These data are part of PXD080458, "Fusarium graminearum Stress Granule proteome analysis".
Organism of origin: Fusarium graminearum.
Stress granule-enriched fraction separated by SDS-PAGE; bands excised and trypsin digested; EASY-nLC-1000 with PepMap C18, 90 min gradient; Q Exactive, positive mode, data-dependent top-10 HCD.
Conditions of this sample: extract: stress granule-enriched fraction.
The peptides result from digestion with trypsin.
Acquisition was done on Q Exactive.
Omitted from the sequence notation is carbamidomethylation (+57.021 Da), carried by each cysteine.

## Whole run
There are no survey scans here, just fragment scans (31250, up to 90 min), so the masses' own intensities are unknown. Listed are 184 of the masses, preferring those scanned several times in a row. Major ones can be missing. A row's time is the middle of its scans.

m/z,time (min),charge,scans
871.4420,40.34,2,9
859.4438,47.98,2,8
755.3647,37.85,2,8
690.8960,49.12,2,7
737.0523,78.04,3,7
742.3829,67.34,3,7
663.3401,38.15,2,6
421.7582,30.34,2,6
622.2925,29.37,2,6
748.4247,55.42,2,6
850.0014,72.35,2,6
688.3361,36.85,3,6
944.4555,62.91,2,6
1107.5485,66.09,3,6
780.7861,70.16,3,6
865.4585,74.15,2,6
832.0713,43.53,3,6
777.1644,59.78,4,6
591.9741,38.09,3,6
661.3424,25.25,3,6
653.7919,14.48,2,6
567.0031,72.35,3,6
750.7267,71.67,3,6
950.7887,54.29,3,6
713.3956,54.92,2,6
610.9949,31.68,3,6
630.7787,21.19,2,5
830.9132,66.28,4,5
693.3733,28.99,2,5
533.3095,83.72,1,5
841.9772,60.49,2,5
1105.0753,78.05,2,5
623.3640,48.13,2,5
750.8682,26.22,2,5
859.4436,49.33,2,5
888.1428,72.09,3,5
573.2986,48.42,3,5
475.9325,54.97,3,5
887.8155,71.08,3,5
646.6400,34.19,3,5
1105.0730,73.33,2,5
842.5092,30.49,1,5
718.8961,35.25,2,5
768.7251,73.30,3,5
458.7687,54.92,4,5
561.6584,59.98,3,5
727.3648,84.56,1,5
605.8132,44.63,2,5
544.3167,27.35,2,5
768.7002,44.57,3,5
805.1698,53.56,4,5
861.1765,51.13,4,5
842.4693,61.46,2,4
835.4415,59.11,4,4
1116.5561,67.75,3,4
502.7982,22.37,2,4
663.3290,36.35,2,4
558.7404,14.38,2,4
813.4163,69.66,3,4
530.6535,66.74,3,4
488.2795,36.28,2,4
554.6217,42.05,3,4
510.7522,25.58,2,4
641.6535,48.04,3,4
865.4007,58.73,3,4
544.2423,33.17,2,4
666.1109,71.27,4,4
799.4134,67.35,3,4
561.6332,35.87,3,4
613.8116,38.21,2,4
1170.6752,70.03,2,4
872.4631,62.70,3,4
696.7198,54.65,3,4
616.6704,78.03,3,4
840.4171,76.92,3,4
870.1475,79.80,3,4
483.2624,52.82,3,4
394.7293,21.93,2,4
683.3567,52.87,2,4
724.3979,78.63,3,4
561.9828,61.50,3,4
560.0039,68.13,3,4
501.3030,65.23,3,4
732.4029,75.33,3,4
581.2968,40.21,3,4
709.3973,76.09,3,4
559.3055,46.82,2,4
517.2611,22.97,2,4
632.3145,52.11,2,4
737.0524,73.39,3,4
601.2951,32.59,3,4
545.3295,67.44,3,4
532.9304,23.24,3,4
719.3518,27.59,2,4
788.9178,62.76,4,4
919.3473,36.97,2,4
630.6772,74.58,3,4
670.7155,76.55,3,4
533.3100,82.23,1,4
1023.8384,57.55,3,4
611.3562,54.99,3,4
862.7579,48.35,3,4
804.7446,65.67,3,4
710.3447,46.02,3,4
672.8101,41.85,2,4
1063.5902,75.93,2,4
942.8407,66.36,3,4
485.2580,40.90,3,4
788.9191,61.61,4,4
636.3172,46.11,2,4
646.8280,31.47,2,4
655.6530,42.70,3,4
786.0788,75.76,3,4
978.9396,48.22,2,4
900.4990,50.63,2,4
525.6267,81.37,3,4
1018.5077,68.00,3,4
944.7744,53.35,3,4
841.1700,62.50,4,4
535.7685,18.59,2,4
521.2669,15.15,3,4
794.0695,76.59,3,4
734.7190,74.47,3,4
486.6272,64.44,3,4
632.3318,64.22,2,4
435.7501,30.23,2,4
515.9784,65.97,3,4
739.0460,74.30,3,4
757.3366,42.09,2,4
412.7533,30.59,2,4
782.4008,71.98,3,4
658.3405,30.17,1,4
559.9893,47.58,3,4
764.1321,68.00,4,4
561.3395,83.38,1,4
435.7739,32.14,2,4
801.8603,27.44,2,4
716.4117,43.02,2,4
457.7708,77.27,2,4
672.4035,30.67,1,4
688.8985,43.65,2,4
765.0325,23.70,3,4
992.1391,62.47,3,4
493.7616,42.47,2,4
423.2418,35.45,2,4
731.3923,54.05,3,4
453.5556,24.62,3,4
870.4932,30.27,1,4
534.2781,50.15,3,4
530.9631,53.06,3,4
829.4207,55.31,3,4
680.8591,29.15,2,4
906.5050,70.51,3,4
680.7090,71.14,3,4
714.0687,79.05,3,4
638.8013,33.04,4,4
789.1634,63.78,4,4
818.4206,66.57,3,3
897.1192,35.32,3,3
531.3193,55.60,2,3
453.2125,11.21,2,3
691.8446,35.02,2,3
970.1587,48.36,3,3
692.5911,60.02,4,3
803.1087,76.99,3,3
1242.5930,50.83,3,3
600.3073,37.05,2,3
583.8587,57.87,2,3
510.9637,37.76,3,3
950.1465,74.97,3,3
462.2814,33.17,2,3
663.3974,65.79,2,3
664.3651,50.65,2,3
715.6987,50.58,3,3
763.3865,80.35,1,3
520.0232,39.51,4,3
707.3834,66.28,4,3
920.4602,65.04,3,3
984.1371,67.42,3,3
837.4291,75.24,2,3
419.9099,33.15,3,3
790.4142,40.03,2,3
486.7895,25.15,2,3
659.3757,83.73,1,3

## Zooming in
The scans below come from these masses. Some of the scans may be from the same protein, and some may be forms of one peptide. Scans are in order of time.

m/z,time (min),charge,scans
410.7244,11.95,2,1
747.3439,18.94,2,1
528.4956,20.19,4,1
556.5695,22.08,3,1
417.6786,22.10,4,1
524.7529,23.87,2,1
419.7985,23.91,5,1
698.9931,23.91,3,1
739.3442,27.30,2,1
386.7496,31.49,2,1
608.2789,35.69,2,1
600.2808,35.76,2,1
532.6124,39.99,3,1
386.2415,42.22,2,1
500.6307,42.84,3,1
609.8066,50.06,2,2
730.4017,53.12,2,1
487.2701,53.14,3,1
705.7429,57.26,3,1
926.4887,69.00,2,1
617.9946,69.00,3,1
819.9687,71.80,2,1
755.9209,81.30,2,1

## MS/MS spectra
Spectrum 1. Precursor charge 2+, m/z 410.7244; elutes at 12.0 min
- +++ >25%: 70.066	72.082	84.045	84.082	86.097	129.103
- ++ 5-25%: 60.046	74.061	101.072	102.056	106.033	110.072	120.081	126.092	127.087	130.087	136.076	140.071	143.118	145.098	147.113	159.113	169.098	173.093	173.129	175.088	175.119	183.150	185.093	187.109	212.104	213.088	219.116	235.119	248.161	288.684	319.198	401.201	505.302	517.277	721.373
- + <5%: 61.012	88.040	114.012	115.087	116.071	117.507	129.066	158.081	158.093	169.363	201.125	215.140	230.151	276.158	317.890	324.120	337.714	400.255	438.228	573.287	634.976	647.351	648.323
Ion assignments: 147.113 -> y(1) +K, 248.161 -> y(2) +T, 319.198 -> y(3) +A, 505.302 -> y(5) +SV, 721.373 -> y(7) +SE, 187.109 -> b(2) +VS, 573.287 -> b(6), 129.103 -> y(1)-H2O, 130.087 -> y(1)-NH3, 230.151 -> y(2)-H2O, 400.255 -> y(4)-H2O, 201.125 -> y(4)-NH3^2+, 169.098 -> b(2)-H2O, 159.113 -> a(2), 60.046 -> imm. S, 72.082 -> imm. V, 74.061 -> imm. T, 84.045 -> imm. E-H2O, 84.082 -> imm. K-NH3, 102.056 -> imm. E
Interpretation: VSESVATK (prob. 90%)
Protein: RNA polymerase II subunit A C-terminal domain phosphatase (FUG_LOCUS562529, A0A2H3GSQ0, Gibberella zeae)

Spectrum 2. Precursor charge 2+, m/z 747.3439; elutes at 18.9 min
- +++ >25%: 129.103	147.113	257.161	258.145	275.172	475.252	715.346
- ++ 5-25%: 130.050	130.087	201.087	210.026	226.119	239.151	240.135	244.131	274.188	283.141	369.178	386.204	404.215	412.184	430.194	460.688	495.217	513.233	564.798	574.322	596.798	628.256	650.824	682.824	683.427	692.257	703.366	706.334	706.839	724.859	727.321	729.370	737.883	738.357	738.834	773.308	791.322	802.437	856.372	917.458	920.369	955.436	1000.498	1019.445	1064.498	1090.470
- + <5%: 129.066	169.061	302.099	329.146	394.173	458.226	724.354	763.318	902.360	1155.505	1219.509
Ion assignments: 147.113 -> y(1) +K, 275.172 -> y(2) +Q, 404.215 -> y(3) +E, 475.252 -> y(4) +A, 574.322 -> y(5) +V, 703.366 -> y(6) +E, 802.437 -> y(7) +V, 917.458 -> y(8) +D, 1064.498 -> y(9) +M[+15.9949], 596.798 -> y(10)^2+ +K, 682.824 -> y(12)^2+ +GD, 130.050 -> b(1) +[+42.0106]-S, 302.099 -> b(3) +GD, 430.194 -> b(4) +K, 692.257 -> b(6) +M[+15.9949]D, 791.322 -> b(7) +V, 920.369 -> b(8) +E, 460.688 -> b(8)^2+, 1019.445 -> b(9) +V, 1090.470 -> b(10) +A, 1219.509 -> b(11) +E, 129.103 -> y(1)-H2O, 130.087 -> y(1)-NH3, 257.161 -> y(2)-H2O, 258.145 -> y(2)-NH3, 386.204 -> y(3)-H2O, 458.226 -> y(4)-NH3, 1000.498 -> y(9)-CH4SO, 564.798 -> y(10)-CH4SO^2+, 650.824 -> y(12)-CH4SO^2+, 169.061 -> b(2)-H2O, 412.184 -> b(4)-H2O, 513.233 -> b(5)-CH4SO, 628.256 -> b(6)-CH4SO, 773.308 -> b(7)-H2O, 856.372 -> b(8)-CH4SO, 902.360 -> b(8)-H2O, 955.436 -> b(9)-CH4SO, 715.346 -> p-CH4SO^2+, 738.834 -> p-NH3^2+, 201.087 -> int AE, 244.131 -> int DK, 329.146 -> int AEQ
Interpretation: [+42.0106]-SGDKM[+15.9949]DVEVAEQK (prob. 99%)
Protein: Ribosome biogenesis protein NSA2 (FUG_LOCUS257742, A0A4E9DY99, Gibberella zeae)

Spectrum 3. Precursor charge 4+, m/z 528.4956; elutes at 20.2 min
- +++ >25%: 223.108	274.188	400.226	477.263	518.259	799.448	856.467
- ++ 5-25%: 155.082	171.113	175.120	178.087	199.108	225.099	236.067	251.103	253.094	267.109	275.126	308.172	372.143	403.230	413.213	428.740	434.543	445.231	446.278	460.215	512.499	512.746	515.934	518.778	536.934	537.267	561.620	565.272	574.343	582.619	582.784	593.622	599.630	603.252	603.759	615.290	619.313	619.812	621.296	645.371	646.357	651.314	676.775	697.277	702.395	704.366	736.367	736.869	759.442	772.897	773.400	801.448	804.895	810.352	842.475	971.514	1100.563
Ion assignments: 175.120 -> y(1) +R, 274.188 -> y(2) +V, 403.230 -> y(3) +E, 518.259 -> y(4) +D, 646.357 -> y(5) +K, 759.442 -> y(6) +L, 582.784 -> y(9)^2+ +EEM[+15.9949], 651.314 -> y(10)^2+ +H, 434.543 -> y(10)^3+, 736.367 -> y(12)^2+ +GI, 804.895 -> y(13)^2+ +H, 536.934 -> y(13)^3+, 582.619 -> y(14)^3+ +H, 251.103 -> b(2) +SY, 697.277 -> b(6), 810.352 -> b(7) +I, 603.252 -> b(10)^2+ +HEE, 676.775 -> b(11)^2+ +M[+15.9949], 842.475 -> y(7)-CH4SO, 445.231 -> y(7)-NH3^2+, 971.514 -> y(8)-CH4SO, 1100.563 -> y(9)-CH4SO, 619.313 -> y(10)-CH4SO^2+, 704.366 -> y(12)-CH4SO^2+, 772.897 -> y(13)-CH4SO^2+, 223.108 -> a(2), 512.499 -> p-CH4SO^4+, 171.113 -> int GI, 225.099 -> int DH-CO, 253.094 -> int DH, 267.109 -> int HE, 275.126 -> int HH, 308.172 -> int HGI, 512.746 -> p-CH4SO^4+ 13C, 537.267 -> y(13)^3+ 13C, 603.759 -> b(10)^2+ 13C, 619.812 -> y(10)-CH4SO^2+ 13C, 736.869 -> y(12)^2+ 13C, 773.400 -> y(13)-CH4SO^2+ 13C
Interpretation: SYDHHGIHEEM[+15.9949]LKDEVR (prob. 99%)
Protein: Ribosome biogenesis protein NSA2 (FUG_LOCUS257742, A0A4E9DY99, Gibberella zeae)
Likely co-fragmented peptide: TPGPGAQSALR, charge 2, m/z 527.79; its peaks: 199.108 -> b(2), 645.371 -> y(6), 702.395 -> y(7), 799.448 -> y(8), 856.467 -> y(9)

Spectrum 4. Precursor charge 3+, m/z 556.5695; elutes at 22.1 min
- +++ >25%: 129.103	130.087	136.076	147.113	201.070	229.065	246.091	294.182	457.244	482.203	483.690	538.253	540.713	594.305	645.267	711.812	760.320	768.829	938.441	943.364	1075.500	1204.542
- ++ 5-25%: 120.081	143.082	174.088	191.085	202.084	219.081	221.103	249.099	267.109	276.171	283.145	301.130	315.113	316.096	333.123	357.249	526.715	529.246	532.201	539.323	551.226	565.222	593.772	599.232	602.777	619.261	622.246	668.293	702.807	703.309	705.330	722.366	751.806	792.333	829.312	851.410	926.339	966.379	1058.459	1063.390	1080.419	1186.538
Ion assignments: 147.113 -> y(1) +K, 294.182 -> y(2) +F, 457.244 -> y(3) +Y, 594.305 -> y(4) +H, 722.366 -> y(5) +Q, 851.410 -> y(6) +E, 938.441 -> y(7) +S, 1075.500 -> y(8) +H, 538.253 -> y(8)^2+, 1204.542 -> y(9) +E, 602.777 -> y(9)^2+, 668.293 -> y(10)^2+ +M, 711.812 -> y(11)^2+ +S, 768.829 -> y(12)^2+ +N, 246.091 -> b(2) +MN, 333.123 -> b(3) +S, 129.103 -> y(1)-H2O, 130.087 -> y(1)-NH3, 276.171 -> y(2)-H2O, 529.246 -> y(8)-H2O^2+, 1186.538 -> y(9)-H2O, 593.772 -> y(9)-H2O^2+, 702.807 -> y(11)-H2O^2+, 760.320 -> y(12)-NH3^2+, 229.065 -> b(2)-NH3, 315.113 -> b(3)-H2O, 316.096 -> b(3)-NH3, 174.088 -> int NS-CO, 191.085 -> int SM-CO, 201.070 -> int SM-H2O, 202.084 -> int NS, 219.081 -> int SM, 249.099 -> int EH-H2O, 267.109 -> int EH, 301.130 -> int HY, 482.203 -> int HSEQ, 120.081 -> imm. F, 136.076 -> imm. Y, 703.309 -> y(11)-H2O^2+ 13C
Interpretation: MNSMEHSEQHYFK (prob. 99%)
Protein: Ribosome biogenesis protein NSA2 (FUG_LOCUS257742, A0A4E9DY99, Gibberella zeae)

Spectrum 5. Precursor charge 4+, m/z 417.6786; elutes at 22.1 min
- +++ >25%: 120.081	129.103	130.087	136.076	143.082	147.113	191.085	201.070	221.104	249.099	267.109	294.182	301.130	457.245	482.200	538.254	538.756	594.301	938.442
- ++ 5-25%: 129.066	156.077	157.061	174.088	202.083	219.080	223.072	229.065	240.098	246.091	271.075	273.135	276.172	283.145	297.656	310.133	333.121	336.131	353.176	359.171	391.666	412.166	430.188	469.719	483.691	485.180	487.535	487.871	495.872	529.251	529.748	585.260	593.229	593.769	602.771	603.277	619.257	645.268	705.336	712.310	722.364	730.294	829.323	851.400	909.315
The same neutral mass as scan 4, at another charge and at about the same time. Shared peaks include scan 4's y(2), y(3), y(4), y(5), y(6), y(7), y(8)^2+ and y(9)^2+.
Ion assignments: 147.113 -> y(1) +K, 294.182 -> y(2) +F, 457.245 -> y(3) +Y, 594.301 -> y(4) +H, 297.656 -> y(4)^2+, 722.364 -> y(5) +Q, 851.400 -> y(6) +E, 938.442 -> y(7) +S, 469.719 -> y(7)^2+, 538.254 -> y(8)^2+ +H, 359.171 -> y(8)^3+, 602.771 -> y(9)^2+ +E, 246.091 -> b(2) +MN, 333.121 -> b(3) +S, 129.103 -> y(1)-H2O, 130.087 -> y(1)-NH3, 276.172 -> y(2)-H2O, 705.336 -> y(5)-NH3, 353.176 -> y(5)-NH3^2+, 529.251 -> y(8)-H2O^2+, 529.748 -> y(8)-NH3^2+, 593.769 -> y(9)-H2O^2+, 229.065 -> b(2)-NH3, 174.088 -> int NS-CO, 191.085 -> int SM-CO, 201.070 -> int SM-H2O, 202.083 -> int NS, 219.080 -> int SM, 249.099 -> int EH-H2O, 267.109 -> int EH, 273.135 -> int HY-CO, 301.130 -> int HY, 482.200 -> int HSEQ, 485.180 -> int SMEH, 120.081 -> imm. F, 136.076 -> imm. Y, 538.756 -> y(8)^2+ 13C, 603.277 -> y(9)^2+ 13C
Interpretation: MNSMEHSEQHYFK (prob. 99%)
Protein: Ribosome biogenesis protein NSA2 (FUG_LOCUS257742, A0A4E9DY99, Gibberella zeae)

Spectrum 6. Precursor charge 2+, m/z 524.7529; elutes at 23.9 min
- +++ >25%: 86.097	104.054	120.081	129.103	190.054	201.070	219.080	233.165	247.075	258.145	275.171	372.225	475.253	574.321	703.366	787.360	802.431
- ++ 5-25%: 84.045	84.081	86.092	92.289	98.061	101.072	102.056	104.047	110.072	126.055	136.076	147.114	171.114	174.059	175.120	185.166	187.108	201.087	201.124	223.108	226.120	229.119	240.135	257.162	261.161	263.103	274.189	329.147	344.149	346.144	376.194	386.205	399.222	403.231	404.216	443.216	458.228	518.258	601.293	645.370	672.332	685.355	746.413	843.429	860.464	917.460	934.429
Compared with scan 2, the neutral mass is about 445.18 Da lighter. The peaks in common include scan 2's y(1), y(2), y(3), y(4), y(5), y(6), y(7) and y(8). Moved by the same mass: that scan's b(6) to 247.075 (b(2) here), b(7) to 346.144 (b(3) here).
Ion assignments: 147.114 -> y(1) +K, 275.171 -> y(2) +Q, 404.216 -> y(3) +E, 475.253 -> y(4) +A, 574.321 -> y(5) +V, 703.366 -> y(6) +E, 802.431 -> y(7) +V, 917.460 -> y(8) +D, 247.075 -> b(2) +MD, 346.144 -> b(3) +V, 129.103 -> y(1)-H2O, 257.162 -> y(2)-H2O, 258.145 -> y(2)-NH3, 386.205 -> y(3)-H2O, 458.228 -> y(4)-NH3, 685.355 -> y(6)-H2O, 219.080 -> a(2), 329.147 -> int AEQ, 344.149 -> int DVE, 399.222 -> int VEVA, 443.216 -> int DVEV, 84.045 -> imm. E-H2O, 84.081 -> imm. K-NH3, 101.072 -> imm. Q, 102.056 -> imm. E, 104.054 -> imm. M
Interpretation: MDVEVAEQK (prob. 99%)
Protein: Ribosome biogenesis protein NSA2 (FUG_LOCUS257742, A0A4E9DY99, Gibberella zeae)

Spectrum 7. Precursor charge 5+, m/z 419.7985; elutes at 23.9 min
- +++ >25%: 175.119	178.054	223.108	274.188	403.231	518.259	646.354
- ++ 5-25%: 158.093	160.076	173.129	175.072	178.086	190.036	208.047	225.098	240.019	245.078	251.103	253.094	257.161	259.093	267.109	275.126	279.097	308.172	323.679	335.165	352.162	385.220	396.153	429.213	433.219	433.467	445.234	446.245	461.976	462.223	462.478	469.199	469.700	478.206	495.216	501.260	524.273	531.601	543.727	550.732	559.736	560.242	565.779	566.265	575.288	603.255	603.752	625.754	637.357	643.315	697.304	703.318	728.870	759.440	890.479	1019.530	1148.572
Against scan 3, this peptide measures about 16.00 Da lighter. The peaks in common include scan 3's b(2), b(10)^2+, y(1), y(2), y(3), y(4), y(5) and y(6). Shifted by that mass, divided by the ion's charge: scan 3's y(10)^2+ to 643.315, y(10)^3+ to 429.213, y(13)^3+ to 531.601.
Ion assignments: 175.119 -> y(1) +R, 274.188 -> y(2) +V, 403.231 -> y(3) +E, 518.259 -> y(4) +D, 646.354 -> y(5) +K, 323.679 -> y(5)^2+, 759.440 -> y(6) +L, 890.479 -> y(7) +M, 1019.530 -> y(8) +E, 1148.572 -> y(9) +E, 643.315 -> y(10)^2+ +H, 429.213 -> y(10)^3+, 531.601 -> y(13)^3+ +HGI, 251.103 -> b(2) +SY, 603.255 -> b(10)^2+, 158.093 -> y(1)-NH3, 257.161 -> y(2)-NH3, 385.220 -> y(3)-H2O, 501.260 -> y(8)-H2O^2+, 565.779 -> y(9)-H2O^2+, 223.108 -> a(2), 225.098 -> int DH-CO, 245.078 -> int DE, 253.094 -> int DH, 259.093 -> int EE, 267.109 -> int HE, 275.126 -> int HH, 279.097 -> int YD, 308.172 -> int HGI, 396.153 -> int HEE, 445.234 -> int HHGI, 603.752 -> b(10)^2+ 13C
Interpretation: SYDHHGIHEEMLKDEVR (prob. 99%)
Protein: Ribosome biogenesis protein NSA2 (FUG_LOCUS257742, A0A4E9DY99, Gibberella zeae)

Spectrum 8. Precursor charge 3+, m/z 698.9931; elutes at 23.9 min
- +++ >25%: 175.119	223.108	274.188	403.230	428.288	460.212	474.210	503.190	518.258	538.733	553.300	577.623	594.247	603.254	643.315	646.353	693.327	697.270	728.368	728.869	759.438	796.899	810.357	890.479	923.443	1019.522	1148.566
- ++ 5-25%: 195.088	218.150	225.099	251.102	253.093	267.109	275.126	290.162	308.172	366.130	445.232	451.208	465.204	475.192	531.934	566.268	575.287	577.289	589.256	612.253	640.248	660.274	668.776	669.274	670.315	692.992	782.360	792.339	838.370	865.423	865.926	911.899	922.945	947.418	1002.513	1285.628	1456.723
The same neutral mass as scan 7, at another charge and at about the same time. Shared peaks include scan 7's y(3), y(4), y(5), y(6), y(7), y(8), y(9) and y(10)^2+.
Ion assignments: 175.119 -> y(1) +R, 274.188 -> y(2) +V, 403.230 -> y(3) +E, 518.258 -> y(4) +D, 646.353 -> y(5) +K, 759.438 -> y(6) +L, 890.479 -> y(7) +M, 1019.522 -> y(8) +E, 1148.566 -> y(9) +E, 1285.628 -> y(10) +H, 643.315 -> y(10)^2+, 728.368 -> y(12)^2+ +GI, 796.899 -> y(13)^2+ +H, 865.423 -> y(14)^2+ +H, 577.289 -> y(14)^3+, 922.945 -> y(15)^2+ +D, 251.102 -> b(2) +SY, 366.130 -> b(3) +D, 503.190 -> b(4) +H, 640.248 -> b(5) +H, 697.270 -> b(6) +G, 810.357 -> b(7) +I, 947.418 -> b(8) +H, 474.210 -> b(8)^2+, 538.733 -> b(9)^2+ +E, 603.254 -> b(10)^2+ +E, 668.776 -> b(11)^2+ +M, 566.268 -> y(9)-NH3^2+, 792.339 -> b(7)-H2O, 465.204 -> b(8)-H2O^2+, 594.247 -> b(10)-H2O^2+, 838.370 -> b(14)-NH3^2+, 223.108 -> a(2), 475.192 -> a(4), 612.253 -> a(5), 669.274 -> a(6), 782.360 -> a(7), 692.992 -> p-H2O^3+, 195.088 -> int HG, 225.099 -> int DH-CO, 253.093 -> int DH, 267.109 -> int HE, 275.126 -> int HH, 308.172 -> int HGI, 445.232 -> int HHGI, 577.623 -> y(14)^3+ 13C, 728.869 -> y(12)^2+ 13C, 865.926 -> y(14)^2+ 13C, 923.443 -> y(15)^2+ 13C
Interpretation: SYDHHGIHEEMLKDEVR (prob. 99%)
Protein: Ribosome biogenesis protein NSA2 (FUG_LOCUS257742, A0A4E9DY99, Gibberella zeae)

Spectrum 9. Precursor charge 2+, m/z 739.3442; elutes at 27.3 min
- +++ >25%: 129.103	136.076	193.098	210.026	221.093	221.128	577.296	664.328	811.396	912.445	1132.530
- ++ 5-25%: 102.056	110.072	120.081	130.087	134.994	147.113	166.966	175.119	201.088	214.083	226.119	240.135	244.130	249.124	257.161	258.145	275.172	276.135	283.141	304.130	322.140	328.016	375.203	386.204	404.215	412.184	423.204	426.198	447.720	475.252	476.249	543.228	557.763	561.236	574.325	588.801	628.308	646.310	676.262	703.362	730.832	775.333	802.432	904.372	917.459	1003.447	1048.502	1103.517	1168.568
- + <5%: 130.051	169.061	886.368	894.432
Relative to scan 2, the neutral mass is about 16.00 Da lighter. Recurring here: scan 2's y(1), y(2), y(3), y(4), y(5), y(6), y(7) and y(8). Shifted by that mass: that scan's b(6) to 676.262, b(7) to 775.333, b(8) to 904.372, b(9) to 1003.447, y(9) to 1048.502.
Ion assignments: 147.113 -> y(1) +K, 275.172 -> y(2) +Q, 404.215 -> y(3) +E, 475.252 -> y(4) +A, 574.325 -> y(5) +V, 703.362 -> y(6) +E, 802.432 -> y(7) +V, 917.459 -> y(8) +D, 1048.502 -> y(9) +M, 588.801 -> y(10)^2+ +K, 646.310 -> y(11)^2+ +D, 130.051 -> b(1) +[+42.0106]-S, 561.236 -> b(5), 676.262 -> b(6) +D, 775.333 -> b(7) +V, 904.372 -> b(8) +E, 1003.447 -> b(9) +V, 129.103 -> y(1)-H2O, 130.087 -> y(1)-NH3, 257.161 -> y(2)-H2O, 258.145 -> y(2)-NH3, 386.204 -> y(3)-H2O, 169.061 -> b(2)-H2O, 412.184 -> b(4)-H2O, 543.228 -> b(5)-H2O, 886.368 -> b(8)-H2O, 102.056 -> a(1), 730.832 -> p-NH3^2+
Interpretation: [+42.0106]-SGDKMDVEVAEQK (prob. 99%)
Protein: Ribosome biogenesis protein NSA2 (FUG_LOCUS257742, A0A4E9DY99, Gibberella zeae)

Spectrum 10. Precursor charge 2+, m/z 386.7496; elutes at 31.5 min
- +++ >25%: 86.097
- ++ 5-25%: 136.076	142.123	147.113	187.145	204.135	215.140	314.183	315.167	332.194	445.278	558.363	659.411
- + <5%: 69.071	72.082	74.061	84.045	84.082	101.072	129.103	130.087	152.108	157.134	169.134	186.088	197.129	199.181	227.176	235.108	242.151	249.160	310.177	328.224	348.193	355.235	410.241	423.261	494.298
Ion assignments: 147.113 -> y(1) +K, 204.135 -> y(2) +G, 332.194 -> y(3) +Q, 445.278 -> y(4) +L, 558.363 -> y(5) +L, 659.411 -> y(6) +T, 215.140 -> b(2) +IT, 328.224 -> b(3) +L, 129.103 -> y(1)-H2O, 130.087 -> y(1)-NH3, 314.183 -> y(3)-H2O, 315.167 -> y(3)-NH3, 197.129 -> b(2)-H2O, 187.145 -> a(2), 186.088 -> int QG, 199.181 -> int LL-CO, 227.176 -> int LL, 242.151 -> int LQ, 355.235 -> int LLQ, 74.061 -> imm. T, 84.045 -> imm. Q-NH3, 84.082 -> imm. K-NH3, 86.097 -> imm. L/I, 101.072 -> imm. Q
Interpretation: ITLLQGK (prob. 99%)
Protein: Ribosome biogenesis protein NSA2 (FUG_LOCUS257742, A0A4E9DY99, Gibberella zeae)

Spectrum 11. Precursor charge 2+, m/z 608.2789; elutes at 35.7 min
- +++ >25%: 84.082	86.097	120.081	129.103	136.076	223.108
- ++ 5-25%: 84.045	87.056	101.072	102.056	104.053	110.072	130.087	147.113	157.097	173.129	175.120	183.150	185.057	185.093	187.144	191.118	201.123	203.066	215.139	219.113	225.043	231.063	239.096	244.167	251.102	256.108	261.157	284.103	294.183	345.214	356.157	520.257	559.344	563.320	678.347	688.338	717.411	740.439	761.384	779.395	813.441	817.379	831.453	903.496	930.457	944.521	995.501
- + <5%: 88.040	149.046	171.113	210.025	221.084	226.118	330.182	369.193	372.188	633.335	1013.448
Ion assignments: 147.113 -> y(1) +K, 261.157 -> y(2) +N, 520.257 -> y(4) +MQ, 633.335 -> y(5) +I, 251.102 -> b(2) +SY, 129.103 -> y(1)-H2O, 130.087 -> y(1)-NH3, 372.188 -> y(3)-NH3, 223.108 -> a(2), 84.045 -> imm. Q-NH3, 84.082 -> imm. K-NH3, 86.097 -> imm. L/I, 87.056 -> imm. N, 101.072 -> imm. Q, 104.053 -> imm. M, 136.076 -> imm. Y
Interpretation: SYM[+15.9949]NAIMQNK (prob. 98%)
Protein: Ribosome biogenesis protein NSA2 (FUG_LOCUS257742, A0A4E9DY99, Gibberella zeae)

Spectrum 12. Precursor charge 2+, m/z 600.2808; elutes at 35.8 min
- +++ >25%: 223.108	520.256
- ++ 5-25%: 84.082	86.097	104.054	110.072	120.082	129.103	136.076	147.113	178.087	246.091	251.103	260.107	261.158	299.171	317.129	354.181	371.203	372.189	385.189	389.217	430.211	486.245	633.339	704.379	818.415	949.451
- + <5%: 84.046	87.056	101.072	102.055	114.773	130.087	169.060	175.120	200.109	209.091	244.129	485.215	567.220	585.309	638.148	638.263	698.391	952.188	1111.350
Relative to scan 11, the neutral mass is about 16.00 Da lighter. Shared peaks include that scan's b(2), y(1), y(2), y(4) and y(5).
Ion assignments: 147.113 -> y(1) +K, 261.158 -> y(2) +N, 389.217 -> y(3) +Q, 520.256 -> y(4) +M, 633.339 -> y(5) +I, 704.379 -> y(6) +A, 818.415 -> y(7) +N, 949.451 -> y(8) +M, 251.103 -> b(2) +SY, 567.220 -> b(5) +MNA, 129.103 -> y(1)-H2O, 130.087 -> y(1)-NH3, 244.129 -> y(2)-NH3, 371.203 -> y(3)-H2O, 372.189 -> y(3)-NH3, 223.108 -> a(2), 246.091 -> int MN, 260.107 -> int MQ, 299.171 -> int NAI, 317.129 -> int MNA, 430.211 -> int MNAI, 84.046 -> imm. Q-NH3, 84.082 -> imm. K-NH3, 86.097 -> imm. L/I, 87.056 -> imm. N, 101.072 -> imm. Q, 104.054 -> imm. M, 136.076 -> imm. Y
Interpretation: SYMNAIMQNK (prob. 99%)
Protein: Ribosome biogenesis protein NSA2 (FUG_LOCUS257742, A0A4E9DY99, Gibberella zeae)

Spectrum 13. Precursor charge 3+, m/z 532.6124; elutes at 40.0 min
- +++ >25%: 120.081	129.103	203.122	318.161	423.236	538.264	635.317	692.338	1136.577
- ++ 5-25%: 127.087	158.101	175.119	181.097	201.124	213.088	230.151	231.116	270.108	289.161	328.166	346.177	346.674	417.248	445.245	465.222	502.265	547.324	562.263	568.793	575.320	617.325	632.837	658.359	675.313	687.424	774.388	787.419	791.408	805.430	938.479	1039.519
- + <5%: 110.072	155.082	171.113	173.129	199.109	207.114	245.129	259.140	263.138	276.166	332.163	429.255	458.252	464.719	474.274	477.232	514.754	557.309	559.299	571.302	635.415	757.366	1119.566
Ion assignments: 175.119 -> y(1) +R, 276.166 -> y(2) +T, 423.236 -> y(3) +F, 538.264 -> y(4) +D, 635.317 -> y(5) +P, 318.161 -> y(5)^2+, 692.338 -> y(6) +G, 346.674 -> y(6)^2+, 791.408 -> y(7) +V, 938.479 -> y(8) +F, 1039.519 -> y(9) +T, 1136.577 -> y(10) +P, 568.793 -> y(10)^2+, 632.837 -> y(11)^2+ +K, 231.116 -> b(2) +MV, 332.163 -> b(3) +T, 557.309 -> b(5) +KP, 658.359 -> b(6) +T, 805.430 -> b(7) +F, 259.140 -> y(2)-NH3, 675.313 -> y(6)-NH3, 774.388 -> y(7)-NH3, 1119.566 -> y(10)-NH3, 787.419 -> b(7)-H2O, 203.122 -> a(2), 127.087 -> int GP-CO, 155.082 -> int GP, 171.113 -> int PT-CO, 173.129 -> int VT-CO, 181.097 -> int PT-H2O, 199.109 -> int PT, 201.124 -> int VT, 213.088 -> int PD, 230.151 -> int TK, 270.108 -> int GPD, 328.166 -> int PTF-H2O, 346.177 -> int PTF, 445.245 -> int PTFV, 474.274 -> int KPTF, 502.265 -> int PTFVG, 120.081 -> imm. F
Interpretation: MVTKPTFVGPDFTR (prob. 99%)
Protein: Ribosome biogenesis protein NSA2 (FUG_LOCUS257742, A0A4E9DY99, Gibberella zeae)

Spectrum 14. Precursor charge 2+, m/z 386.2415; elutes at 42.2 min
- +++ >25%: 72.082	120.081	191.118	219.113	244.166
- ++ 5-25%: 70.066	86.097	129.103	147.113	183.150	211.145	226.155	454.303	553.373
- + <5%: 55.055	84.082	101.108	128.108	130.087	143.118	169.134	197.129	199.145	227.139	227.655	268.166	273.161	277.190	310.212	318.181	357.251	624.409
Ion assignments: 147.113 -> y(1) +K, 244.166 -> y(2) +P, 357.251 -> y(3) +L, 454.303 -> y(4) +P, 227.655 -> y(4)^2+, 553.373 -> y(5) +V, 277.190 -> y(5)^2+, 624.409 -> y(6) +A, 219.113 -> b(2) +FA, 318.181 -> b(3) +V, 129.103 -> y(1)-H2O, 130.087 -> y(1)-NH3, 226.155 -> y(2)-H2O, 227.139 -> y(2)-NH3, 191.118 -> a(2), 169.134 -> int VP-CO, 183.150 -> int PL-CO, 197.129 -> int VP, 211.145 -> int PL, 268.166 -> int AVP, 310.212 -> int VPL, 70.066 -> imm. P, 72.082 -> imm. V, 84.082 -> imm. K-NH3, 86.097 -> imm. L/I, 101.108 -> imm. K, 120.081 -> imm. F
Interpretation: FAVPLPK (prob. 99%)
Protein: Ribosome biogenesis protein NSA2 (FUG_LOCUS257742, A0A4E9DY99, Gibberella zeae)

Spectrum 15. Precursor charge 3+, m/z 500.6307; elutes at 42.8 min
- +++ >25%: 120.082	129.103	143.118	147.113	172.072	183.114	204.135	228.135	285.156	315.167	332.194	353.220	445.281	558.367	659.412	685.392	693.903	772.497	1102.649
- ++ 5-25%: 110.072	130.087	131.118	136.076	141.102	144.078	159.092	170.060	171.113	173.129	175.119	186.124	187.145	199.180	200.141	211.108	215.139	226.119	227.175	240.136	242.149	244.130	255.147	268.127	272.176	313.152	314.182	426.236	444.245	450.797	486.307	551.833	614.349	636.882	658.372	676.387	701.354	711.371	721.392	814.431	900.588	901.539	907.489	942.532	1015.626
Against scan 10, the neutral mass is about 727.39 Da heavier. The peaks in common include that scan's y(1), y(2), y(3), y(4), y(5) and y(6). Shifted by that mass: that scan's b(2) to 942.532 (b(9) here).
Ion assignments: 147.113 -> y(1) +K, 204.135 -> y(2) +G, 332.194 -> y(3) +Q, 445.281 -> y(4) +L, 558.367 -> y(5) +L, 659.412 -> y(6) +T, 772.497 -> y(7) +I, 900.588 -> y(8) +K, 450.797 -> y(8)^2+, 1015.626 -> y(9) +D, 1102.649 -> y(10) +S, 551.833 -> y(10)^2+, 636.882 -> y(12)^2+ +GL, 693.903 -> y(13)^2+ +N, 228.135 -> b(2) +IN, 285.156 -> b(3) +G, 942.532 -> b(9), 129.103 -> y(1)-H2O, 130.087 -> y(1)-NH3, 186.124 -> y(2)-H2O, 314.182 -> y(3)-H2O, 315.167 -> y(3)-NH3, 685.392 -> y(13)-NH3^2+, 211.108 -> b(2)-NH3, 268.127 -> b(3)-NH3, 711.371 -> b(7)-NH3, 200.141 -> a(2), 143.118 -> int GL-CO, 144.078 -> int NG-CO, 171.113 -> int GL, 172.072 -> int NG, 187.145 -> int IT-CO, 199.180 -> int LL-CO, 215.139 -> int IT, 227.175 -> int LL, 242.149 -> int LQ, 244.130 -> int DK, 444.245 -> int LSDK
Interpretation: INGLSDKITLLQGK (prob. 99%)
Protein: Ribosome biogenesis protein NSA2 (FUG_LOCUS257742, A0A4E9DY99, Gibberella zeae)

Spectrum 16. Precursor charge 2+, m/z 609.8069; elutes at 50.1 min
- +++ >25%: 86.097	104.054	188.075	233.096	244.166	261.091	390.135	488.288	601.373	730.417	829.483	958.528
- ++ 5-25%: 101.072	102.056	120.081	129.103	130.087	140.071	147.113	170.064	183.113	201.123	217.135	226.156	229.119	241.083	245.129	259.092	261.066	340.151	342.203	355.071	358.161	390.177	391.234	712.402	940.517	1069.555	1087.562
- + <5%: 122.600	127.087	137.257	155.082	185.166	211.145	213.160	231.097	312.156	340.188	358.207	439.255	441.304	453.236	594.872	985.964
Ion assignments: 147.113 -> y(1) +K, 244.166 -> y(2) +P, 391.234 -> y(3) +F, 488.288 -> y(4) +P, 601.373 -> y(5) +L, 730.417 -> y(6) +E, 829.483 -> y(7) +V, 958.528 -> y(8) +E, 1087.562 -> y(9) +E, 261.091 -> b(2) +ME, 390.135 -> b(3) +E, 129.103 -> y(1)-H2O, 130.087 -> y(1)-NH3, 226.156 -> y(2)-H2O, 712.402 -> y(6)-H2O, 940.517 -> y(8)-H2O, 1069.555 -> y(9)-H2O, 233.096 -> a(2), 201.123 -> int EV-CO, 211.145 -> int LP, 217.135 -> int PF-CO, 229.119 -> int EV, 231.097 -> int EE-CO, 241.083 -> int EE-H2O, 245.129 -> int PF, 259.092 -> int EE, 340.151 -> int EEV-H2O, 340.188 -> int ELP, 342.203 -> int VEL, 358.161 -> int EEV, 439.255 -> int VELP, 86.097 -> imm. L/I, 102.056 -> imm. E, 104.054 -> imm. M, 120.081 -> imm. F
Interpretation: MEEVELPFPK (prob. 99%)
Protein: Ribosome biogenesis protein NSA2 (FUG_LOCUS257742, A0A4E9DY99, Gibberella zeae)

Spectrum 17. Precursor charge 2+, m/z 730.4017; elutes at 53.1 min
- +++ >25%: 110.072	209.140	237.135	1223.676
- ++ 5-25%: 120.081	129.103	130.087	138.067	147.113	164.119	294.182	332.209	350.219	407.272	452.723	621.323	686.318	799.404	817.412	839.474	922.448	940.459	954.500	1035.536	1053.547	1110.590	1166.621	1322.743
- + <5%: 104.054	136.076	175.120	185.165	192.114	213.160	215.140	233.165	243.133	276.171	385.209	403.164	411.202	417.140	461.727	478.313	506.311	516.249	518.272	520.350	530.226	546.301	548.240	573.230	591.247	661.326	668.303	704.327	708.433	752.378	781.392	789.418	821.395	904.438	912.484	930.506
Ion assignments: 147.113 -> y(1) +K, 294.182 -> y(2) +F, 520.350 -> y(4) +II, 708.433 -> y(6) +ST, 839.474 -> y(7) +M, 954.500 -> y(8) +D, 1110.590 -> y(10) +GV, 1223.676 -> y(11) +I, 1322.743 -> y(12) +V, 237.135 -> b(2) +HV, 350.219 -> b(3) +I, 506.311 -> b(5) +GV, 752.378 -> b(7) +DM, 940.459 -> b(9) +ST, 1053.547 -> b(10) +I, 1166.621 -> b(11) +I, 129.103 -> y(1)-H2O, 130.087 -> y(1)-NH3, 276.171 -> y(2)-H2O, 332.209 -> b(3)-H2O, 821.395 -> b(8)-H2O, 411.202 -> b(8)-H2O^2+, 922.448 -> b(9)-H2O, 461.727 -> b(9)-H2O^2+, 1035.536 -> b(10)-H2O, 518.272 -> b(10)-H2O^2+, 209.140 -> a(2), 478.313 -> a(5), 185.165 -> int VI-CO, 213.160 -> int VI, 215.140 -> int TI, 385.209 -> int IGVD, 403.164 -> int GVDM, 104.054 -> imm. M, 110.072 -> imm. H, 120.081 -> imm. F
Interpretation: HVIGVDMSTIIFK (prob. 99%)
Protein: Ribosome biogenesis protein NSA2 (FUG_LOCUS257742, A0A4E9DY99, Gibberella zeae)

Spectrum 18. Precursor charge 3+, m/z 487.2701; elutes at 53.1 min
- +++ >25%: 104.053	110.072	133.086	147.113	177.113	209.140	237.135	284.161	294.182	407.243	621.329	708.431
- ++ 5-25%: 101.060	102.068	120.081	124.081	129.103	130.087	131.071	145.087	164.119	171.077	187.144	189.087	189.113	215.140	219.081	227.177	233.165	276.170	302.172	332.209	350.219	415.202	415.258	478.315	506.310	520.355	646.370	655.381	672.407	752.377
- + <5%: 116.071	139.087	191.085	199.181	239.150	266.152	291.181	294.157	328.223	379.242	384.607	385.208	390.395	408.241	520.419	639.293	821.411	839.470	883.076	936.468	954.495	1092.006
The same neutral mass as scan 17, at another charge and at about the same time. Shared peaks include that scan's b(5), b(7), y(1), y(2), y(4), y(6), y(7) and y(8).
Ion assignments: 147.113 -> y(1) +K, 294.182 -> y(2) +F, 520.355 -> y(4) +II, 708.431 -> y(6) +ST, 839.470 -> y(7) +M, 954.495 -> y(8) +D, 237.135 -> b(2) +HV, 350.219 -> b(3) +I, 407.243 -> b(4) +G, 506.310 -> b(5) +V, 752.377 -> b(7) +DM, 129.103 -> y(1)-H2O, 130.087 -> y(1)-NH3, 276.170 -> y(2)-H2O, 332.209 -> b(3)-H2O, 209.140 -> a(2), 478.315 -> a(5), 171.077 -> int ST-H2O, 187.144 -> int TI-CO, 189.087 -> int ST, 191.085 -> int MS-CO, 199.181 -> int II-CO, 215.140 -> int TI, 219.081 -> int MS, 227.177 -> int II, 284.161 -> int STI-H2O, 302.172 -> int STI, 328.223 -> int TII, 385.208 -> int IGVD, 415.258 -> int STII, 104.053 -> imm. M, 110.072 -> imm. H, 120.081 -> imm. F
Interpretation: HVIGVDMSTIIFK (prob. 99%)
Protein: Ribosome biogenesis protein NSA2 (FUG_LOCUS257742, A0A4E9DY99, Gibberella zeae)

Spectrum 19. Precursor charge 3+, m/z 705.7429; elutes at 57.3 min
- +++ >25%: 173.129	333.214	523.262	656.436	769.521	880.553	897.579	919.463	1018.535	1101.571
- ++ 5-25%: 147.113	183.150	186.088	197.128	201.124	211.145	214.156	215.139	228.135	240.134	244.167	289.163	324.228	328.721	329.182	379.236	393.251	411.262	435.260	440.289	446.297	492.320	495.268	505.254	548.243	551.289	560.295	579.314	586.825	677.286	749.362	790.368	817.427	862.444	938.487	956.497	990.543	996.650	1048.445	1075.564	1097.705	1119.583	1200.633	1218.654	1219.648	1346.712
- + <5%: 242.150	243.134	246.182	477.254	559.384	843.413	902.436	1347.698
Ion assignments: 147.113 -> y(1) +K, 246.182 -> y(2) +V, 333.214 -> y(3) +S, 446.297 -> y(4) +I, 559.384 -> y(5) +I, 656.436 -> y(6) +P, 328.721 -> y(6)^2+, 769.521 -> y(7) +L, 897.579 -> y(8) +Q, 996.650 -> y(9) +V, 1097.705 -> y(10) +T, 186.088 -> b(2) +AN, 523.262 -> b(5) +VTH, 749.362 -> b(7) +PE, 862.444 -> b(8) +L, 919.463 -> b(9) +G, 1018.535 -> b(10) +V, 1119.583 -> b(11) +T, 560.295 -> b(11)^2+, 1218.654 -> b(12) +V, 1346.712 -> b(13) +Q, 215.139 -> y(4)-NH3^2+, 880.553 -> y(8)-NH3, 440.289 -> y(8)-H2O^2+, 505.254 -> b(5)-H2O, 902.436 -> b(9)-NH3, 1101.571 -> b(11)-H2O, 551.289 -> b(11)-H2O^2+, 1200.633 -> b(12)-H2O, 495.268 -> a(5), 990.543 -> a(10), 173.129 -> int VT-CO, 183.150 -> int LP-CO, 201.124 -> int VT, 211.145 -> int LP, 214.156 -> int QL-CO, 228.135 -> int VQ, 242.150 -> int QL, 243.134 -> int EL, 324.228 -> int LPI, 329.182 -> int TVQ, 411.262 -> int PIIS, 1219.648 -> b(12) 13C
Interpretation: ANVTHPELGVTVQLPIISVK (prob. 99%)
Protein: Ribosome biogenesis protein NSA2 (FUG_LOCUS257742, A0A4E9DY99, Gibberella zeae)

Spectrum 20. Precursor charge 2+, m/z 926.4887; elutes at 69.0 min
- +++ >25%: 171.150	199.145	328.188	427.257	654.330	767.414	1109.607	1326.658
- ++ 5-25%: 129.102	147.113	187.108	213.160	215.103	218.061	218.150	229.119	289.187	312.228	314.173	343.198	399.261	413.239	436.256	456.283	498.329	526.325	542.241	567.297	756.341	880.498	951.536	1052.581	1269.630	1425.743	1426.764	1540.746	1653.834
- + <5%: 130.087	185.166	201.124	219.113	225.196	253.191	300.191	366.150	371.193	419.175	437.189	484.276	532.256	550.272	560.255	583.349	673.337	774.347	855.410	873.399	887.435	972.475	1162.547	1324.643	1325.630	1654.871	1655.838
Ion assignments: 147.113 -> y(1) +K, 218.150 -> y(2) +A, 289.187 -> y(3) +A, 436.256 -> y(4) +F, 567.297 -> y(5) +M, 654.330 -> y(6) +S, 767.414 -> y(7) +L, 880.498 -> y(8) +I, 951.536 -> y(9) +A, 1052.581 -> y(10) +T, 1109.607 -> y(11) +G, 1269.630 -> y(12) +C, 1326.658 -> y(13) +G, 1540.746 -> y(15) +DV, 1653.834 -> y(16) +L, 199.145 -> b(2) +VV, 312.228 -> b(3) +L, 427.257 -> b(4) +D, 526.325 -> b(5) +V, 583.349 -> b(6) +G, 972.475 -> b(10), 129.102 -> y(1)-H2O, 130.087 -> y(1)-NH3, 201.124 -> y(2)-NH3, 550.272 -> y(5)-NH3, 171.150 -> a(2), 399.261 -> a(4), 498.329 -> a(5), 185.166 -> int VL-CO, 187.108 -> int DV-CO, 213.160 -> int VL, 215.103 -> int DV, 218.061 -> int GC, 219.113 -> int FA, 229.119 -> int LD, 328.188 -> int VLD, 343.198 -> int GTAI, 366.150 -> int SMF, 437.189 -> int SMFA
Interpretation: VVLDVGCGTAILSMFAAK (prob. 99%)
Protein: Ribosome biogenesis protein NSA2 (FUG_LOCUS257742, A0A4E9DY99, Gibberella zeae)

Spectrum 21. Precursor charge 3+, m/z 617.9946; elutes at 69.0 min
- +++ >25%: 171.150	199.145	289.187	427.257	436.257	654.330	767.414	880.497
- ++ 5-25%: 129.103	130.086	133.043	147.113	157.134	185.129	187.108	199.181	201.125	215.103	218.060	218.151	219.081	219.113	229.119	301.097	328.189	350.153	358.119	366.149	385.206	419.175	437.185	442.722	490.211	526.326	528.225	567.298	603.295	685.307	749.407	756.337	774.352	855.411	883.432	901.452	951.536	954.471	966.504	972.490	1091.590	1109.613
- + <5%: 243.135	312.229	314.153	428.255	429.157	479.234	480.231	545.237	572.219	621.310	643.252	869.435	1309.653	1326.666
The same neutral mass as scan 20, at another charge and at about the same time. Recurring here: scan 20's y(4), y(5), y(6), y(7), y(8), y(9), y(11) and y(13).
Ion assignments: 147.113 -> y(1) +K, 218.151 -> y(2) +A, 289.187 -> y(3) +A, 436.257 -> y(4) +F, 567.298 -> y(5) +M, 654.330 -> y(6) +S, 767.414 -> y(7) +L, 880.497 -> y(8) +I, 951.536 -> y(9) +A, 1109.613 -> y(11) +GT, 1326.666 -> y(13) +GC, 199.145 -> b(2) +VV, 312.229 -> b(3) +L, 427.257 -> b(4) +D, 526.326 -> b(5) +V, 901.452 -> b(9), 972.490 -> b(10) +A, 129.103 -> y(1)-H2O, 130.086 -> y(1)-NH3, 201.125 -> y(2)-NH3, 749.407 -> y(7)-H2O, 1091.590 -> y(11)-H2O, 883.432 -> b(9)-H2O, 954.471 -> b(10)-H2O, 171.150 -> a(2), 157.134 -> int AI-CO, 185.129 -> int AI, 187.108 -> int DV-CO, 215.103 -> int DV, 218.060 -> int GC, 219.081 -> int SM, 219.113 -> int FA, 229.119 -> int LD, 328.189 -> int VLD, 350.153 -> int MFA, 366.149 -> int SMF, 437.185 -> int SMFA, 479.234 -> int LSMF, 133.043 -> imm. C(cam)
Interpretation: VVLDVGCGTAILSMFAAK (prob. 99%)
Protein: Ribosome biogenesis protein NSA2 (FUG_LOCUS257742, A0A4E9DY99, Gibberella zeae)

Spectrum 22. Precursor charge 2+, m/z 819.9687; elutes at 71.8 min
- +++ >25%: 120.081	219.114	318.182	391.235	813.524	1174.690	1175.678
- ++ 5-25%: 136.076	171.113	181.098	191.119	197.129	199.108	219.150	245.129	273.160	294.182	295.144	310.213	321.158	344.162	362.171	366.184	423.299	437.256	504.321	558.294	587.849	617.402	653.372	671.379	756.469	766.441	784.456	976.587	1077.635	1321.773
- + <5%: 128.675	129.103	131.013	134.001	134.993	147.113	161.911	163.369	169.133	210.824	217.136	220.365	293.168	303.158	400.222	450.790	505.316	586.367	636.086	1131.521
Ion assignments: 147.113 -> y(1) +K, 294.182 -> y(2) +F, 391.235 -> y(3) +P, 504.321 -> y(4) +L, 617.402 -> y(5) +I, 813.524 -> y(7) +PV, 976.587 -> y(8) +Y, 1077.635 -> y(9) +T, 1174.690 -> y(10) +P, 587.849 -> y(10)^2+, 1321.773 -> y(11) +F, 219.114 -> b(2) +FA, 318.182 -> b(3) +V, 129.103 -> y(1)-H2O, 191.119 -> a(2), 169.133 -> int PV-CO, 171.113 -> int AV, 181.098 -> int PT-H2O, 197.129 -> int PV, 199.108 -> int PT, 217.136 -> int FP-CO, 245.129 -> int FP, 310.213 -> int PVI, 344.162 -> int PTY-H2O, 362.171 -> int PTY, 423.299 -> int PVIL, 558.294 -> int PTYPV, 671.379 -> int PTYPVI, 120.081 -> imm. F, 136.076 -> imm. Y
Interpretation: FAVFPTYPVILPFK (prob. 99%)
Protein: Uncharacterized protein (FUG_LOCUS313184, A0A679PSJ4, Gibberella zeae)

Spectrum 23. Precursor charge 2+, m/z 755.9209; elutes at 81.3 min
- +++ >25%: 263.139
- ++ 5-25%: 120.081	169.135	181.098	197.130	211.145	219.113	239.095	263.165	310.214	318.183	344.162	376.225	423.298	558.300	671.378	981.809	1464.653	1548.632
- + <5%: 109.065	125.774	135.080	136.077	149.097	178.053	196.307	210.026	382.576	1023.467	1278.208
Against scan 22, this peptide measures about 128.10 Da lighter. Recurring here: that scan's b(2) and b(3). Moved by the same mass: scan 22's y(3) to 263.139 (y(2) here), y(4) to 376.225 (y(3) here).
Ion assignments: 263.139 -> y(2) +PF, 376.225 -> y(3) +L, 219.113 -> b(2) +FA, 318.183 -> b(3) +V, 169.135 -> int PV-CO, 197.130 -> int PV, 211.145 -> int LP, 310.214 -> int PVI, 423.298 -> int PVIL, 671.378 -> int PTYPVI, 120.081 -> imm. F, 136.077 -> imm. Y
Interpretation: FAVFPTYPVILPF (prob. 75%) or another sequence or form (prob. 25%)
Protein: Uncharacterized protein (FUG_LOCUS313184, A0A679PSJ4, Gibberella zeae), if the peptide is right

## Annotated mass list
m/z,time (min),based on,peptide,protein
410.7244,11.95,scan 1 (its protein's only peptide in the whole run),VSESVATK,RNA polymerase II subunit A C-terminal domain phosphatase (A0A2H3GSQ0) (rests on one peptide)
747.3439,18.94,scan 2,[+42.0106]-SGDKM[+15.9949]DVEVAEQK,Ribosome biogenesis protein NSA2 (A0A4E9DY99)
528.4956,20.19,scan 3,SYDHHGIHEEM[+15.9949]LKDEVR,Ribosome biogenesis protein NSA2 (A0A4E9DY99)
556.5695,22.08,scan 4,MNSMEHSEQHYFK,Ribosome biogenesis protein NSA2 (A0A4E9DY99)
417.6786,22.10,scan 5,MNSMEHSEQHYFK,Ribosome biogenesis protein NSA2 (A0A4E9DY99)
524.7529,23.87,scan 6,MDVEVAEQK,Ribosome biogenesis protein NSA2 (A0A4E9DY99)
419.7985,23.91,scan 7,SYDHHGIHEEMLKDEVR,Ribosome biogenesis protein NSA2 (A0A4E9DY99)
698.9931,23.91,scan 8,SYDHHGIHEEMLKDEVR,Ribosome biogenesis protein NSA2 (A0A4E9DY99)
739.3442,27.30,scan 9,[+42.0106]-SGDKMDVEVAEQK,Ribosome biogenesis protein NSA2 (A0A4E9DY99)
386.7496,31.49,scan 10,ITLLQGK,Ribosome biogenesis protein NSA2 (A0A4E9DY99)
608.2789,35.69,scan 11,SYM[+15.9949]NAIMQNK,Ribosome biogenesis protein NSA2 (A0A4E9DY99)
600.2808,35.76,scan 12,SYMNAIMQNK,Ribosome biogenesis protein NSA2 (A0A4E9DY99)
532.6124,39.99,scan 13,MVTKPTFVGPDFTR,Ribosome biogenesis protein NSA2 (A0A4E9DY99)
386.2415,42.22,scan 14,FAVPLPK,Ribosome biogenesis protein NSA2 (A0A4E9DY99)
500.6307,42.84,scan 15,INGLSDKITLLQGK,Ribosome biogenesis protein NSA2 (A0A4E9DY99)
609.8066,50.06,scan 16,MEEVELPFPK,Ribosome biogenesis protein NSA2 (A0A4E9DY99)
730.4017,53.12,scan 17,HVIGVDMSTIIFK,Ribosome biogenesis protein NSA2 (A0A4E9DY99)
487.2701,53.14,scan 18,HVIGVDMSTIIFK,Ribosome biogenesis protein NSA2 (A0A4E9DY99)
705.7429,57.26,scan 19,ANVTHPELGVTVQLPIISVK,Ribosome biogenesis protein NSA2 (A0A4E9DY99)
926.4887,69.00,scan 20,VVLDVGCGTAILSMFAAK,Ribosome biogenesis protein NSA2 (A0A4E9DY99)
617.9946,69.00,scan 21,VVLDVGCGTAILSMFAAK,Ribosome biogenesis protein NSA2 (A0A4E9DY99)
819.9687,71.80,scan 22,FAVFPTYPVILPFK,Uncharacterized protein (A0A679PSJ4)
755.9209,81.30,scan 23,FAVFPTYPVILPF (uncertain),"Uncharacterized protein (A0A679PSJ4), if the peptide is right"

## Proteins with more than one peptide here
- Scans 2, 3, 4, 5, 6, 7, 8, 9, 10, 11, 12, 13, 14, 15, 16, 17, 18, 19, 20 and 21: 13 peptides of Ribosome biogenesis protein NSA2 (FUG_LOCUS257742, A0A4E9DY99, Gibberella zeae). These scans cover residues 1008-1014, 1041-1054, 1073-1092, 1243-1268, 1274-1290, 1293-1302, 1309-1326, 1331-1343 and 1350-1373 of its 1591 residues.